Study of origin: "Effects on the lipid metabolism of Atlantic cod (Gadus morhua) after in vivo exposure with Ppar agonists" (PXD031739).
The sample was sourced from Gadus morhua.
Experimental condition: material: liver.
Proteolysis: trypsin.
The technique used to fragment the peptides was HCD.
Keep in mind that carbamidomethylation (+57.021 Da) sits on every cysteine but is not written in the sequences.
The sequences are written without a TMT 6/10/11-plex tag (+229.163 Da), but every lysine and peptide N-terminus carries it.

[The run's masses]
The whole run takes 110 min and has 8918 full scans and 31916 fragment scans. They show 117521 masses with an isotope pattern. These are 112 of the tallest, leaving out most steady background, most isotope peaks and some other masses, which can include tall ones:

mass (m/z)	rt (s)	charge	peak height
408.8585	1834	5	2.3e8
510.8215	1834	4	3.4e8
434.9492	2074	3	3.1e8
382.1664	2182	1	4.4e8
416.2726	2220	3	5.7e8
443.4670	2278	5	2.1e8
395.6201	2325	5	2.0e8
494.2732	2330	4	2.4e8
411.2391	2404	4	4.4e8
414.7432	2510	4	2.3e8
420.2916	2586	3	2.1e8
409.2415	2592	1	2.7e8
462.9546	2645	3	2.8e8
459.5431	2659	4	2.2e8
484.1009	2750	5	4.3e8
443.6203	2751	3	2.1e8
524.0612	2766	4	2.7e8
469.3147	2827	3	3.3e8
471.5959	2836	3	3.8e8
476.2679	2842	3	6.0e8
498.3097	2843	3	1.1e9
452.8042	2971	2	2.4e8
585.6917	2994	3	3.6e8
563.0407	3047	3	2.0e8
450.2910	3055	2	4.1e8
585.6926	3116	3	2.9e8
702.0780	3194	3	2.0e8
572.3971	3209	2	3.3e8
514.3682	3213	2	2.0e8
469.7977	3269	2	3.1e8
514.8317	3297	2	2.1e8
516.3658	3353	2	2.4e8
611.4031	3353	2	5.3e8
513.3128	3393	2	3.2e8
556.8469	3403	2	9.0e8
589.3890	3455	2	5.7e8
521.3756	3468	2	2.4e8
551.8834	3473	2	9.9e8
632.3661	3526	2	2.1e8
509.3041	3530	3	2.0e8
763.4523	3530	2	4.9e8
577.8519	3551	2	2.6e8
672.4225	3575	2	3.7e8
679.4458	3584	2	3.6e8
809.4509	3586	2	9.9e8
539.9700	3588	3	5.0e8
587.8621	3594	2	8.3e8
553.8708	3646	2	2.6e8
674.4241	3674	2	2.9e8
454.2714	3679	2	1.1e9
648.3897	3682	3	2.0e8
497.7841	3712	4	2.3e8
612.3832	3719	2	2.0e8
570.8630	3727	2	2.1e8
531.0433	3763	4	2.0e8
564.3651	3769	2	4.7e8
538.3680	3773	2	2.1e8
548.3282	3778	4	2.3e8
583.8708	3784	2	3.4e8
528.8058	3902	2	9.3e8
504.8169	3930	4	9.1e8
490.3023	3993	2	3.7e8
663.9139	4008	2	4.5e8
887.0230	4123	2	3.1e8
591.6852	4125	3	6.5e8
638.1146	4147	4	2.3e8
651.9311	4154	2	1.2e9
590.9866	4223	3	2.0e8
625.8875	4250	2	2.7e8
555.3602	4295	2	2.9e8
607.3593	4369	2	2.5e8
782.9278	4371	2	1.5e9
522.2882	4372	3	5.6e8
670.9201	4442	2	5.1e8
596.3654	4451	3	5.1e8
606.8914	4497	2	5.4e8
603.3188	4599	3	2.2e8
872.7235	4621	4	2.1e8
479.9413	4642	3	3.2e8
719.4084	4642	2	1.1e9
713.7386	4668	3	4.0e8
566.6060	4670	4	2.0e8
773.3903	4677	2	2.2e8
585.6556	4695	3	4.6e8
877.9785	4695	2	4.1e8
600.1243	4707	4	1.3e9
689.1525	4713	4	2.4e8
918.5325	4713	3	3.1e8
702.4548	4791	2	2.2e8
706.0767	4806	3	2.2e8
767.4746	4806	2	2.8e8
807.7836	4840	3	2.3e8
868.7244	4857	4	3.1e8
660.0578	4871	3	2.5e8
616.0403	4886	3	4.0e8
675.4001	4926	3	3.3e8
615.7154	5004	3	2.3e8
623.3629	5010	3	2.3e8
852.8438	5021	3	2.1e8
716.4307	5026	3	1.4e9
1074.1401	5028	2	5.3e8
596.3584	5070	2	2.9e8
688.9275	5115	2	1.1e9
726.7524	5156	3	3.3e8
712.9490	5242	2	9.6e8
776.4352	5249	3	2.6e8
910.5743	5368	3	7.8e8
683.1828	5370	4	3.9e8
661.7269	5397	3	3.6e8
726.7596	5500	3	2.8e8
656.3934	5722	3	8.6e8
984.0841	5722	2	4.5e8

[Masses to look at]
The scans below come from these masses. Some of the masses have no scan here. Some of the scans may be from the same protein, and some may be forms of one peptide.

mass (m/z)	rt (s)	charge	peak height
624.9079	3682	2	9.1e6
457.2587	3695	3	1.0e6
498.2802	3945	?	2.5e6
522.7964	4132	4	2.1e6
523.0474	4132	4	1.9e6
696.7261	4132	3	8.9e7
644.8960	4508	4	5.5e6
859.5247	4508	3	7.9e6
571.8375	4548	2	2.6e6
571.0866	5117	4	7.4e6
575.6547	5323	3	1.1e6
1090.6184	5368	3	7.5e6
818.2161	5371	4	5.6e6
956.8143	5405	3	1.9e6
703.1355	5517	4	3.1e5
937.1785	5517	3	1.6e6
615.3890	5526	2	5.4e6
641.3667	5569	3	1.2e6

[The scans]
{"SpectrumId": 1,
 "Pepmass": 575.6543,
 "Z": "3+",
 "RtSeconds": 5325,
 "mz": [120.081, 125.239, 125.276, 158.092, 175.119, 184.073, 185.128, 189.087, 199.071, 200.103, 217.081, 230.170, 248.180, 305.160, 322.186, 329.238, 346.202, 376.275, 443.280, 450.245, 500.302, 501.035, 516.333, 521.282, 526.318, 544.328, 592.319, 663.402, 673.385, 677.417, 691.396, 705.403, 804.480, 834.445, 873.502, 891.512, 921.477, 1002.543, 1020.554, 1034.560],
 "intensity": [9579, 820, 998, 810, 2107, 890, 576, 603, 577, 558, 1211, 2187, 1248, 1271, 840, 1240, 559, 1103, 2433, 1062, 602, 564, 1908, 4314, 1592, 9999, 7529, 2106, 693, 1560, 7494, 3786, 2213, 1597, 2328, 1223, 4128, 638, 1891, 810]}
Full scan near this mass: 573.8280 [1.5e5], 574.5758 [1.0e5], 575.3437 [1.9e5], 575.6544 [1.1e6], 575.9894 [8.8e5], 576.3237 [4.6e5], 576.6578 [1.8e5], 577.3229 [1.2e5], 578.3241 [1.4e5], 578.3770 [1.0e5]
Interpretation: VNTFLSELAAQFR
Assignment confidence: 0.99
From: E3 ubiquitin-protein ligase TRIM39-like (A0A8C5C013)
Peak labels: 544.328 (b3); 120.081 (imm. F); 592.319 (y5); 691.396 (b4); 521.282 (y4); 921.477 (y8); 705.403 (y6); 443.280 (b2); 873.502 (b6-H2O); 804.480 (b5); 230.170 (cleaved tag); 175.119 (y1); 663.402 (a4); 516.333 (a3); 1020.554 (b7); 834.445 (y7); 526.318 (b3-H2O); 305.160 (y2-NH3); 329.238 (b1); 891.512 (b6); 217.081 (internal-SE); 450.245 (y3); 322.186 (y2); 158.092 (y1-NH3); 1034.560 (y9); 673.385 (b4-H2O); 1002.543 (b7-H2O); 189.087 (internal-SE-CO); 199.071 (internal-SE-H2O); 185.128 (internal-LA); 200.103 (internal-AQ)

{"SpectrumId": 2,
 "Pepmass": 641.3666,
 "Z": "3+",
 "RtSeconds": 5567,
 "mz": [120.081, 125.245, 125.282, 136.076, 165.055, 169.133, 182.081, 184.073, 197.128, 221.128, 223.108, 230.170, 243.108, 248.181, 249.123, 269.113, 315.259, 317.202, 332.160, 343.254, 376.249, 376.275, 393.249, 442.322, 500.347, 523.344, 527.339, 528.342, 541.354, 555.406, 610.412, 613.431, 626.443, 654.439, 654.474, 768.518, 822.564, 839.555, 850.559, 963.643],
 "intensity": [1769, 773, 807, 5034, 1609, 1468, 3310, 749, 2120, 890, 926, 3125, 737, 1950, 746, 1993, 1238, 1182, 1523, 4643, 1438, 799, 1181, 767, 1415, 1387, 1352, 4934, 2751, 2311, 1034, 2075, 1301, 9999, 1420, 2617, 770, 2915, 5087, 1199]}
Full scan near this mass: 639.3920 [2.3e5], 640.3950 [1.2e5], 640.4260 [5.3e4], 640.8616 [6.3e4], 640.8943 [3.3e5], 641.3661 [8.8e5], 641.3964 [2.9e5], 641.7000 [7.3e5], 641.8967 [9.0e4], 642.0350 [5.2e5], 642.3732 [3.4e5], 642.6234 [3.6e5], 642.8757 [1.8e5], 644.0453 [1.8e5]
Interpretation: IPTLPVITFTVGGQSY
Assignment confidence: 0.90
From: Cathepsin D (ctsd, A0A8C5AVS9)
Peak labels: 654.439 (b4); 850.559 (b6); 136.076 (imm. Y); 343.254 (b1); 182.081 (y1); 230.170 (cleaved tag); 541.354 (b3); 197.128 (internal-PV); 269.113 (y2); 120.081 (imm. F); 169.133 (internal-PV-CO); 523.344 (b3-H2O); 626.443 (a4); 315.259 (a1); 963.643 (b7); 221.128 (internal-TF-CO); 822.564 (a6); 249.123 (internal-TF); 243.108 (internal-GGQ)

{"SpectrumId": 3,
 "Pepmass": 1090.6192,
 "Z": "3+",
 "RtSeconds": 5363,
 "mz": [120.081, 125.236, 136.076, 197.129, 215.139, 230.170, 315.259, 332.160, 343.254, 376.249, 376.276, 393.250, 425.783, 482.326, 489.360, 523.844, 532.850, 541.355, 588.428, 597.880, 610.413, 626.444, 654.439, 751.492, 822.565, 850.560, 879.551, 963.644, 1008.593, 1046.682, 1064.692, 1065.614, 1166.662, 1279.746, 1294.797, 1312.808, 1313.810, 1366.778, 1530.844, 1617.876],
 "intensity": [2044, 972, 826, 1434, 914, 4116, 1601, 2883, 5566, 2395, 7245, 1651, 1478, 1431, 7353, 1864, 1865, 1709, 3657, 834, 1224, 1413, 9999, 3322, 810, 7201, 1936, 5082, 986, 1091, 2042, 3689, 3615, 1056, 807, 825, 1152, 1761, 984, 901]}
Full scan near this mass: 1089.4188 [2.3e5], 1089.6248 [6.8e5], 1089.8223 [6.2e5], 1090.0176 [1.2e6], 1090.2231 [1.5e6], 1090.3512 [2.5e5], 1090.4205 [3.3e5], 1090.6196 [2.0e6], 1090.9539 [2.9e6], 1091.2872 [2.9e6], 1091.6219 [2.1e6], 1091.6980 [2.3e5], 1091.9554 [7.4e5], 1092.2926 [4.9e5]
Relative to scan 2, this peptide measures about 1347.76 Da heavier. Recurring here: that scan's b1, b3, b4, b6 and b7.
Interpretation: IPTLPVITFTVGGQSYSLTGEQYVLK
Assignment confidence: 0.99
From: Cathepsin D (ctsd, A0A8C5AVS9)
Peak labels: 654.439 (b4); 489.360 (y2); 376.276 (y1); 850.560 (b6); 343.254 (b1); 963.644 (b7); 230.170 (cleaved tag); 1065.614 (y7); 588.428 (y3); 1166.662 (y8); 751.492 (b5); 376.249 (y4++); 120.081 (imm. F); 1064.692 (b8); 879.551 (y5); 1366.778 (y10); 541.355 (b3); 315.259 (a1); 197.129 (internal-PV); 626.444 (a4); 1313.810 (b10 M+1); 1046.682 (b8-H2O); 1279.746 (y9); 1008.593 (y6); 215.139 (internal-TL); 136.076 (imm. Y); 1312.808 (b10); 822.565 (a6); 1294.797 (b10-H2O)

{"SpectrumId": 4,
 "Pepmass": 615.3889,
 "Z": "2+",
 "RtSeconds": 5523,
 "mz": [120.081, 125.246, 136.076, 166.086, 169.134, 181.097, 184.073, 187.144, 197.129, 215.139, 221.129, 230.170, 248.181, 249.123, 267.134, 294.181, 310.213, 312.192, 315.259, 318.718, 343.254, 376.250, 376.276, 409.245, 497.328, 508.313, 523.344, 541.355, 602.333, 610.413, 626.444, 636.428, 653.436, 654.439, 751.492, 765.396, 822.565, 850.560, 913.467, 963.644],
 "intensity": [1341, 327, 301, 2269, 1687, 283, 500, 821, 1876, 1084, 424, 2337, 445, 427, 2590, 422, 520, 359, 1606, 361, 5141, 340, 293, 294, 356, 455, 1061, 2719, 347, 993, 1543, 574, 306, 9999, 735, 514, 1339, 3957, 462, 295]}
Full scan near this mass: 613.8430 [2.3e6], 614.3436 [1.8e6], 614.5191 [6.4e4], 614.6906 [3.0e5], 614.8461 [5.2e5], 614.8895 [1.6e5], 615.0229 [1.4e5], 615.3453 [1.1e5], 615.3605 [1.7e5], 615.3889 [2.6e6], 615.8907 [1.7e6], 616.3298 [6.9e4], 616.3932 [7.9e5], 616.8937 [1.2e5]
Compared with scan 2, this peptide measures about 692.31 Da lighter. Recurring here: scan 2's b1, b3, b4, b6 and b7.
Interpretation: IPTLPVITF
Assignment confidence: 0.99
From: Cathepsin D (ctsd, A0A8C5AVS9)
Peak labels: 654.439 (b4); 343.254 (b1); 850.560 (b6); 541.355 (b3); 267.134 (y2); 230.170 (cleaved tag); 166.086 (y1); 197.129 (internal-PV); 169.134 (internal-PV-CO); 315.259 (a1); 626.444 (a4); 120.081 (imm. F); 822.565 (a6); 215.139 (internal-TL); 523.344 (b3-H2O); 187.144 (internal-TL-CO); 751.492 (b5); 636.428 (b4-H2O); 310.213 (internal-LPV); 508.313 (internal-PTLPV); 249.123 (y2-H2O); 294.181 (internal-PTL-H2O); 312.192 (internal-PTL); 963.644 (b7); 409.245 (internal-PTLP)

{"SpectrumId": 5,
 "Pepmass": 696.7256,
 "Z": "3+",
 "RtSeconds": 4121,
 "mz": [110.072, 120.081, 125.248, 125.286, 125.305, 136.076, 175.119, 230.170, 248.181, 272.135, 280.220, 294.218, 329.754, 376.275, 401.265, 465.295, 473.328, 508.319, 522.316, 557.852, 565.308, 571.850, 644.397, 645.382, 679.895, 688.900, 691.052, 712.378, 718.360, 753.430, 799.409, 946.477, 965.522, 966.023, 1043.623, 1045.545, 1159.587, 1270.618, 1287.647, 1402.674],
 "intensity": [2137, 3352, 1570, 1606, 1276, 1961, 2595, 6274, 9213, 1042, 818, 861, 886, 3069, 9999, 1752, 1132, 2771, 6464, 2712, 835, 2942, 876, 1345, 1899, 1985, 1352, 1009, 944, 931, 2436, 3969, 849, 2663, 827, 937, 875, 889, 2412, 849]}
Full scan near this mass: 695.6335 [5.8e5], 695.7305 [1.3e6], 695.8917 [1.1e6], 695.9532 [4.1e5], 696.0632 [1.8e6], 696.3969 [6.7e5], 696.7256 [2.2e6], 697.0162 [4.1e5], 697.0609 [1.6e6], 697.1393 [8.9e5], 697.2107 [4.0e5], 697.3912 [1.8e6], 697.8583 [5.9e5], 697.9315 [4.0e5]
Interpretation: KVDQNVFSFYLNR
Assignment confidence: 0.99
From: Cathepsin D (ctsd, A0A8C5AVS9)
Peak labels: 401.265 (b3++); 522.316 (b5++); 230.170 (cleaved tag); 946.477 (y7); 120.081 (imm. F); 571.850 (b6++); 175.119 (y1); 799.409 (y6); 1287.647 (y10); 688.900 (b8++); 136.076 (imm. Y); 679.895 (b8-H2O++); 465.295 (b4++); 691.052 (parent-NH3+++); 645.382 (b7++); 272.135 (y2-NH3); 712.378 (y5); 1045.545 (y8); 753.430 (b9-H2O++); 1270.618 (y10-NH3); 1159.587 (y9); 294.218 (b1++); 1402.674 (y11); 565.308 (y4); 1043.623 (b5)

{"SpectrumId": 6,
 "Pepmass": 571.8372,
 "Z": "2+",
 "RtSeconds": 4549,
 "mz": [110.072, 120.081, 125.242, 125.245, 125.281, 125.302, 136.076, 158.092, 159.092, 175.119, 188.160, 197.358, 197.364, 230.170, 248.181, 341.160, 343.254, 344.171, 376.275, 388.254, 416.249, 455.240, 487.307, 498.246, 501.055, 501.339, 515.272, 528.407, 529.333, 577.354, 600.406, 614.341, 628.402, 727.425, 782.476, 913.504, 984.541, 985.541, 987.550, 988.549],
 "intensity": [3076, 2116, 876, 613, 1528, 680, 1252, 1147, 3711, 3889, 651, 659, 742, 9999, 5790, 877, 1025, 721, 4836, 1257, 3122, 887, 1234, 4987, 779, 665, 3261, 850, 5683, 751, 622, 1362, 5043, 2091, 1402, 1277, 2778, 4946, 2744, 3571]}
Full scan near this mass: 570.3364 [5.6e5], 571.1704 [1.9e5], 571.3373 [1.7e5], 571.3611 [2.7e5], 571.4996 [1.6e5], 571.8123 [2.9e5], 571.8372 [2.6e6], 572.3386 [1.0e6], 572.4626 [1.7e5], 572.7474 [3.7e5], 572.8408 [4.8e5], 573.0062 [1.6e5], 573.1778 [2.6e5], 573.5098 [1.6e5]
Interpretation: WLVPGWR
Assignment confidence: 0.98
From: Tyrosine aminotransferase (tat, A0A8C5ALW0)
Peak labels: 230.170 (cleaved tag); 529.333 (b2); 628.402 (b3); 498.246 (y4-NH3); 175.119 (y1); 159.092 (imm. W); 515.272 (y4); 416.249 (b1); 727.425 (y6); 782.476 (b5); 614.341 (y5); 388.254 (a1); 158.092 (y1-NH3); 341.160 (internal-PGW); 344.171 (y2-NH3); 501.339 (a2); 600.406 (a3)

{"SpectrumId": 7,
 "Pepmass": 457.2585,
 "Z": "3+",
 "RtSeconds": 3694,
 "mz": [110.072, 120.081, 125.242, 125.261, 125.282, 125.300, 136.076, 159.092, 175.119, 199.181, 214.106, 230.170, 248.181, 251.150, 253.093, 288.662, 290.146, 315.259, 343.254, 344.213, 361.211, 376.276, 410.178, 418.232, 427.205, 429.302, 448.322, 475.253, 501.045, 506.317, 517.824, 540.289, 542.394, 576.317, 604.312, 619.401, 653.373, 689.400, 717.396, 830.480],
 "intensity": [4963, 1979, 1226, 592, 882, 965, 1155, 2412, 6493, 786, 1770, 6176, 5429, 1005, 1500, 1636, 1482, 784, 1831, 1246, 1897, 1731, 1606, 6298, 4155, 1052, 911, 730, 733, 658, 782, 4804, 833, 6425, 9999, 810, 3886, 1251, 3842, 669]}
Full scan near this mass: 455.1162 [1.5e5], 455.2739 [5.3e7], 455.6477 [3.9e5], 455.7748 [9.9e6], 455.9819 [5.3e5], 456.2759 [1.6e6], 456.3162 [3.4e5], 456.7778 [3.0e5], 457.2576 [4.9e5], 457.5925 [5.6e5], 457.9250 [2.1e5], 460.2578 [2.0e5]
Interpretation: MGWILIHDR
Assignment confidence: 0.99
From: Tyrosine aminotransferase (tat, A0A8C5ALW0)
Peak labels: 604.312 (b3); 175.119 (y1); 576.317 (a3); 418.232 (b2); 230.170 (cleaved tag); 110.072 (imm. H); 540.289 (y4); 427.205 (y3); 653.373 (y5); 717.396 (b4); 159.092 (imm. W); 361.211 (b1); 214.106 (y3++); 410.178 (y3-NH3); 253.093 (internal-HD); 290.146 (y2); 689.400 (a4); 251.150 (internal-IH); 830.480 (b5)

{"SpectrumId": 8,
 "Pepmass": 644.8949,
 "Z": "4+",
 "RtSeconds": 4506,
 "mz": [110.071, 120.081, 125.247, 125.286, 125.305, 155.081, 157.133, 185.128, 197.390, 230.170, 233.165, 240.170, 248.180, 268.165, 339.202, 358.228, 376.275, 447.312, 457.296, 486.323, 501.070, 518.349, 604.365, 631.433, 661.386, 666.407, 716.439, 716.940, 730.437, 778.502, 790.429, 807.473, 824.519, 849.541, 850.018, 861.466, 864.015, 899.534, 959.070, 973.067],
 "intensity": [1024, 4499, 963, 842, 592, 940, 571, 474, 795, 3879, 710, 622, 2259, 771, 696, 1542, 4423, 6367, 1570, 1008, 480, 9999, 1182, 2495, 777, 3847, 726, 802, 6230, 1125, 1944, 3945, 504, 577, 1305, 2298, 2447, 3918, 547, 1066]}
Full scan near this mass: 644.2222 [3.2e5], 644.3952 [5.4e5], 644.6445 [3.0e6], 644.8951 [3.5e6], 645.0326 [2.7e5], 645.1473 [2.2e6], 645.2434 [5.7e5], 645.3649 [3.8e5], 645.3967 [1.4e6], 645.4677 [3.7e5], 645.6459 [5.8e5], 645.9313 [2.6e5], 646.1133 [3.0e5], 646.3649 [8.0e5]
Interpretation: QVFGEAIKQPGIAFIAAK selected as M+1
Assignment confidence: 0.99
From: Cathepsin D (ctsd, A0A8C5AVS9)
Peak labels: 518.349 (y3); 447.312 (y2); 730.437 (b9++); 120.081 (imm. F); 376.275 (y1); 807.473 (b11++); 899.534 (b13++); 230.170 (cleaved tag); 666.407 (b8++); 631.433 (y4); 864.015 (b12++); 861.466 (b6); 790.429 (b5); 457.296 (b2); 358.228 (b1); 604.365 (b3); 778.502 (y5); 973.067 (b14++); 486.323 (internal-KQ); 155.081 (internal-PG); 661.386 (b4); 268.165 (internal-PGI); 339.202 (internal-PGIA); 849.541 (y6); 157.133 (internal-AI-CO); 185.128 (internal-AI)

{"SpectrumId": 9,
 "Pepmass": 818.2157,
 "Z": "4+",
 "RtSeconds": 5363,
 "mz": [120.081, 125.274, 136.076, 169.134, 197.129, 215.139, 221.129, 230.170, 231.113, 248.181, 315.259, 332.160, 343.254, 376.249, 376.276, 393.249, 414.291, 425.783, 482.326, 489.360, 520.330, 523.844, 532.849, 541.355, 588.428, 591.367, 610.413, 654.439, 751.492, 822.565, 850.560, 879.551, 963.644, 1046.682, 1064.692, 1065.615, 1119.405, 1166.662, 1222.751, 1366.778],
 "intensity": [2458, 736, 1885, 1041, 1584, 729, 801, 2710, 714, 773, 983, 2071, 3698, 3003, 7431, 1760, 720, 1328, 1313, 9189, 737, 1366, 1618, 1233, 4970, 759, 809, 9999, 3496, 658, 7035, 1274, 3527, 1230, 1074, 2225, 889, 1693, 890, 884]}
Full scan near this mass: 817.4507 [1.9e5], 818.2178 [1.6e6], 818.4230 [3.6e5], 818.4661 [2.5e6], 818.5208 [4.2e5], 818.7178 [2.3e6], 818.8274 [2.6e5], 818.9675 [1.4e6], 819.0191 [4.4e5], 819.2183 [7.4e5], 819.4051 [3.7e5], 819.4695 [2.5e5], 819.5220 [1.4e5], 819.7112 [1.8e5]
The same neutral mass as scan 3, at another charge and at about the same time. The peaks in common include that scan's y1, y2, y3, y4++, y5, y7, y8 and y10.
Interpretation: IPTLPVITFTVGGQSYSLTGEQYVLK
Assignment confidence: 0.99
From: Cathepsin D (ctsd, A0A8C5AVS9)
Peak labels: 654.439 (b4); 489.360 (y2); 376.276 (y1); 850.560 (b6); 588.428 (y3); 343.254 (b1); 963.644 (b7); 751.492 (b5); 376.249 (y4++); 230.170 (cleaved tag); 120.081 (imm. F); 1065.615 (y7); 136.076 (imm. Y); 1166.662 (y8); 197.129 (internal-PV); 879.551 (y5); 541.355 (b3); 1046.682 (b8-H2O); 1064.692 (b8); 169.134 (internal-PV-CO); 315.259 (a1); 1366.778 (y10); 215.139 (internal-TL); 822.565 (a6)

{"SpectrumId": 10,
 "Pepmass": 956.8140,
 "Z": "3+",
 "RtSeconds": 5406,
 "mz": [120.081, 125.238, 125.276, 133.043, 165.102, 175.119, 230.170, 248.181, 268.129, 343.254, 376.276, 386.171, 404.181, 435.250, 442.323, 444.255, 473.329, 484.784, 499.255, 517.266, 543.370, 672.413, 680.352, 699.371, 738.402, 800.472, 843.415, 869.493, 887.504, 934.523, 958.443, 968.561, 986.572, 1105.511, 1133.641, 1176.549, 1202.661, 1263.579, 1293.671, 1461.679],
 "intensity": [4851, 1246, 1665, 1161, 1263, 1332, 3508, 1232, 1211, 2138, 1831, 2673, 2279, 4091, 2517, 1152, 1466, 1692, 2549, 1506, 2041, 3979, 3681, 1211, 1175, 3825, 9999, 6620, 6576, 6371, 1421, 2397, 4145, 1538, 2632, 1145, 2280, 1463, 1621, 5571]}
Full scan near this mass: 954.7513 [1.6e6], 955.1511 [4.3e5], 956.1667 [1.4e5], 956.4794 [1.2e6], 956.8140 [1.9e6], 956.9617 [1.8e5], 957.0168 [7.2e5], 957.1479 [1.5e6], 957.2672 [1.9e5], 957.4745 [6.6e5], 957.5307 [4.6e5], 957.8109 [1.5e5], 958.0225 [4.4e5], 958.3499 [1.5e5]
Interpretation: LVTEQSVFCLPTSAFDYPNFFR selected as M+1
Assignment confidence: 0.99
From: Tyrosine aminotransferase (tat, A0A8C5ALW0)
Peak labels: 843.415 (y6); 869.493 (b6-H2O); 887.504 (b6); 1461.679 (y12); 120.081 (imm. F); 986.572 (b7); 672.413 (b4); 800.472 (b5); 680.352 (y5); 230.170 (cleaved tag); 1133.641 (b8); 442.323 (b2); 968.561 (b7-H2O); 343.254 (b1); 543.370 (b3); 1293.671 (b9); 1105.511 (y8); 1263.579 (y10); 958.443 (y7); 175.119 (y1); 133.043 (imm. C(cam)); 1176.549 (y9)

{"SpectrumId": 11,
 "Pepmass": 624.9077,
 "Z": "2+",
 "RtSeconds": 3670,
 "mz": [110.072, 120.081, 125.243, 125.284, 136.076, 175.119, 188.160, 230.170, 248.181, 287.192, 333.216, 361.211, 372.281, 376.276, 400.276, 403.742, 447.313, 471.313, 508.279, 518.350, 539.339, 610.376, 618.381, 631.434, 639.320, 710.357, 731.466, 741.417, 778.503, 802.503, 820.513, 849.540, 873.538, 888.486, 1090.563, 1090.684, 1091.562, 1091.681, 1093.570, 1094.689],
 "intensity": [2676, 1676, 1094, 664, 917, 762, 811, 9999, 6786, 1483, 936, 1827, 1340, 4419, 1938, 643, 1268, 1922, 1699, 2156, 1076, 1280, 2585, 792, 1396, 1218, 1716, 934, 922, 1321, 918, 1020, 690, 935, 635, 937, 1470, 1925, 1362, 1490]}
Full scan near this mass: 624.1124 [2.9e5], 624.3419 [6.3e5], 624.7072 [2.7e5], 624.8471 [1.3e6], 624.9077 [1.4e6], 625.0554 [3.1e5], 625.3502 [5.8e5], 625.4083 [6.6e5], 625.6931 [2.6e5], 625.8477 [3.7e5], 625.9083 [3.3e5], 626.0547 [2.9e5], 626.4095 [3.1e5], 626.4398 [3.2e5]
Interpretation: GIAFIAAK
Assignment confidence: 0.99
From: Cathepsin D (ctsd, A0A8C5AVS9)
Peak labels: 230.170 (cleaved tag); 376.276 (y1); 618.381 (b4); 518.350 (y3); 400.276 (b2); 471.313 (b3); 731.466 (b5); 120.081 (imm. F); 287.192 (b1); 372.281 (a2); 802.503 (b6); 447.313 (y2); 849.540 (y6); 778.503 (y5); 631.434 (y4); 873.538 (b7)

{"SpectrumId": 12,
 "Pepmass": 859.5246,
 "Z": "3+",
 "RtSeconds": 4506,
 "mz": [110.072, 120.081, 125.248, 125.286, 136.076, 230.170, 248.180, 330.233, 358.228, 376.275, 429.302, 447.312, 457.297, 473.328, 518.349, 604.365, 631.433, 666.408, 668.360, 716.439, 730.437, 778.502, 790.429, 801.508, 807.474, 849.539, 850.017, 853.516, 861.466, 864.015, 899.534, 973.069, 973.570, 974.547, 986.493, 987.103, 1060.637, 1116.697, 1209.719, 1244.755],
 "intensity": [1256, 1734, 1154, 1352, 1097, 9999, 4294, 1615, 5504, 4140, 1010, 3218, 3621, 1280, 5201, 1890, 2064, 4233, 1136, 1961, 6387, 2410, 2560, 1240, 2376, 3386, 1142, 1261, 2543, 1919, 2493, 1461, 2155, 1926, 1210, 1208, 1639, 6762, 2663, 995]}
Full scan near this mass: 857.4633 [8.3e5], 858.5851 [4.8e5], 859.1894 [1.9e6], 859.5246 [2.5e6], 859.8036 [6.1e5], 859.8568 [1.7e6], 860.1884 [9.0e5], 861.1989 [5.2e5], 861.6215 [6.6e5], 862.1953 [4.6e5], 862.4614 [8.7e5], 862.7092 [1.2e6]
Interpretation: QVFGEAIKQPGIAFIAAK selected as M+1
Assignment confidence: 0.99
From: Cathepsin D (ctsd, A0A8C5AVS9)
Peak labels: 230.170 (cleaved tag); 1116.697 (y9); 730.437 (b9++); 358.228 (b1); 518.349 (y3); 666.408 (b8++); 376.275 (y1); 457.297 (b2); 849.539 (y6); 447.312 (y2); 790.429 (b5); 861.466 (b6); 899.534 (b13++); 778.502 (y5); 807.474 (b11++); 973.570 (b14++ M+1); 631.433 (y4); 974.547 (b7); 864.015 (b12++); 604.365 (b3); 120.081 (imm. F); 330.233 (a1); 973.069 (b14++); 853.516 (parent-NH3+++); 801.508 (y11++); 429.302 (a2); 1244.755 (y10)

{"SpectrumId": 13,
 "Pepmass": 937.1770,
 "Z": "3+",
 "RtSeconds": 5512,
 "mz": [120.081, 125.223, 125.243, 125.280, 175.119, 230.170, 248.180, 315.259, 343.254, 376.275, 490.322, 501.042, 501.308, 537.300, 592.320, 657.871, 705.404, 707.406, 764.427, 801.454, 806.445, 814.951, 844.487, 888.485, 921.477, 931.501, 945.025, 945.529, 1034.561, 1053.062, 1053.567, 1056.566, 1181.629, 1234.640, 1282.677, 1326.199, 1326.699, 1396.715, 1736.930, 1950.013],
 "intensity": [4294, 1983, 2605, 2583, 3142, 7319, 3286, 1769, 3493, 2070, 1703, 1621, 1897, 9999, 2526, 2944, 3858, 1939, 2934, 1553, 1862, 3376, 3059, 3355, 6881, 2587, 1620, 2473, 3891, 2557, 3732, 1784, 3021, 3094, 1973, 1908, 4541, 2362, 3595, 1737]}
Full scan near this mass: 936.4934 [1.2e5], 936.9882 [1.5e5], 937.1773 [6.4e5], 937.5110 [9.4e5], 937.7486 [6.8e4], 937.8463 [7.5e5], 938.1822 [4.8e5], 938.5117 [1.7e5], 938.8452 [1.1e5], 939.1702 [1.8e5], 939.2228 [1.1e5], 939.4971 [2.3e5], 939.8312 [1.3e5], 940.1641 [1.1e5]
Relative to scan 1, this peptide measures about 1084.57 Da heavier. The peaks in common include that scan's y1, y5, y8 and y9.
Interpretation: LFNTRPDLQVNTFLSELAAQFR
Assignment confidence: 0.99
From: E3 ubiquitin-protein ligase TRIM39-like (A0A8C5C013)
Peak labels: 537.300 (b7++); 230.170 (cleaved tag); 921.477 (y8); 120.081 (imm. F); 1034.561 (y9); 1053.567 (b16++ M+1); 1736.930 (y15); 343.254 (b1); 814.951 (b12++); 888.485 (b13++); 175.119 (y1); 844.487 (b5-NH3); 1181.629 (y10); 657.871 (b9++); 764.427 (b11++); 931.501 (parent-NH3+++); 1053.062 (b16++); 592.320 (y5); 945.529 (b14++ M+1); 1396.715 (y12); 1282.677 (y11); 707.406 (b10++); 1056.566 (b7-NH3); 315.259 (a1); 490.322 (b2); 945.025 (b14++)

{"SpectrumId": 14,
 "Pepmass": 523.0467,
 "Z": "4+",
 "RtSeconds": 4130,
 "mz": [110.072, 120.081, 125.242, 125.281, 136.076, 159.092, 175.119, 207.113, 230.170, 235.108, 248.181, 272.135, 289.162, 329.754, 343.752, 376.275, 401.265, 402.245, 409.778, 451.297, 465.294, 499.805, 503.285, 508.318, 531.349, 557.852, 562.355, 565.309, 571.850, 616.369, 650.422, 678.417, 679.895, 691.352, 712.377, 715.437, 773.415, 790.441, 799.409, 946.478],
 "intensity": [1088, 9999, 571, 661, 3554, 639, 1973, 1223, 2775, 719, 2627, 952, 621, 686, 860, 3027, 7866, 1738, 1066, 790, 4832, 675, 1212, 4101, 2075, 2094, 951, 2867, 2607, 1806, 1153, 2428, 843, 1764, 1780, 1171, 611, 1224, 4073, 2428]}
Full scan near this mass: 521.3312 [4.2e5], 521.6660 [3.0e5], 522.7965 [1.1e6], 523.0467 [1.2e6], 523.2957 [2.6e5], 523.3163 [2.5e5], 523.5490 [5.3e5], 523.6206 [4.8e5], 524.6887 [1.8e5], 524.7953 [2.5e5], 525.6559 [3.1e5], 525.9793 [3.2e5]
Interpretation: KVDQNVFSFYLNR selected as M+1
Assignment confidence: 0.99
From: Cathepsin D (ctsd, A0A8C5AVS9)
Peak labels: 120.081 (imm. F); 401.265 (b3++); 465.294 (b4++); 799.409 (y6); 136.076 (imm. Y); 565.309 (y4); 230.170 (cleaved tag); 571.850 (b6++); 946.478 (y7); 175.119 (y1); 712.377 (y5); 402.245 (y3); 207.113 (internal-FS-CO); 272.135 (y2-NH3); 343.752 (b2++); 679.895 (b8-H2O++); 235.108 (internal-FS); 289.162 (y2)

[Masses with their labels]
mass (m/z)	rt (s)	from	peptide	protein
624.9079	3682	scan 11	GIAFIAAK	ctsd
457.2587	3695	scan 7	MGWILIHDR	tat
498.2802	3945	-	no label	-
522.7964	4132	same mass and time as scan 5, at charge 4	KVDQNVFSFYLNR	ctsd
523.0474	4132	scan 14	KVDQNVFSFYLNR selected as M+1	ctsd
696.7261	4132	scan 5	KVDQNVFSFYLNR	ctsd
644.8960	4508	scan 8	QVFGEAIKQPGIAFIAAK selected as M+1	ctsd
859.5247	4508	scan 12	QVFGEAIKQPGIAFIAAK selected as M+1	ctsd
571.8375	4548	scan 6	WLVPGWR	tat
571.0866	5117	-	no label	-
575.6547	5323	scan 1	VNTFLSELAAQFR	E3 ubiquitin-protein ligase TRIM39-like (A0A8C5C013)
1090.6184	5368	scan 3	IPTLPVITFTVGGQSYSLTGEQYVLK	ctsd
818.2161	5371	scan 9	IPTLPVITFTVGGQSYSLTGEQYVLK	ctsd
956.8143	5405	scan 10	LVTEQSVFCLPTSAFDYPNFFR selected as M+1	tat
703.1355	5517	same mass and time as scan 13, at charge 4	LFNTRPDLQVNTFLSELAAQFR	E3 ubiquitin-protein ligase TRIM39-like (A0A8C5C013)
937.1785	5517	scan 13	LFNTRPDLQVNTFLSELAAQFR	E3 ubiquitin-protein ligase TRIM39-like (A0A8C5C013)
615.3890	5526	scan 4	IPTLPVITF	ctsd
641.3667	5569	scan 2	IPTLPVITFTVGGQSY	ctsd

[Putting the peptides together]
- Scans 1 and 13: 2 peptides of E3 ubiquitin-protein ligase TRIM39-like (A0A8C5C013). These scans cover residues 76-97 of its 560 residues.
- Scans 2, 3, 4, 5, 8, 9, 11, 12 and 14: 6 peptides of Cathepsin D (ctsd, A0A8C5AVS9). These scans cover residues 165-182, 211-223 and 320-345 of its 400 residues.
- Scans 6, 7 and 10: 3 peptides of Tyrosine aminotransferase (tat, A0A8C5ALW0). These scans cover residues 298-313 and 412-433 of its 470 residues.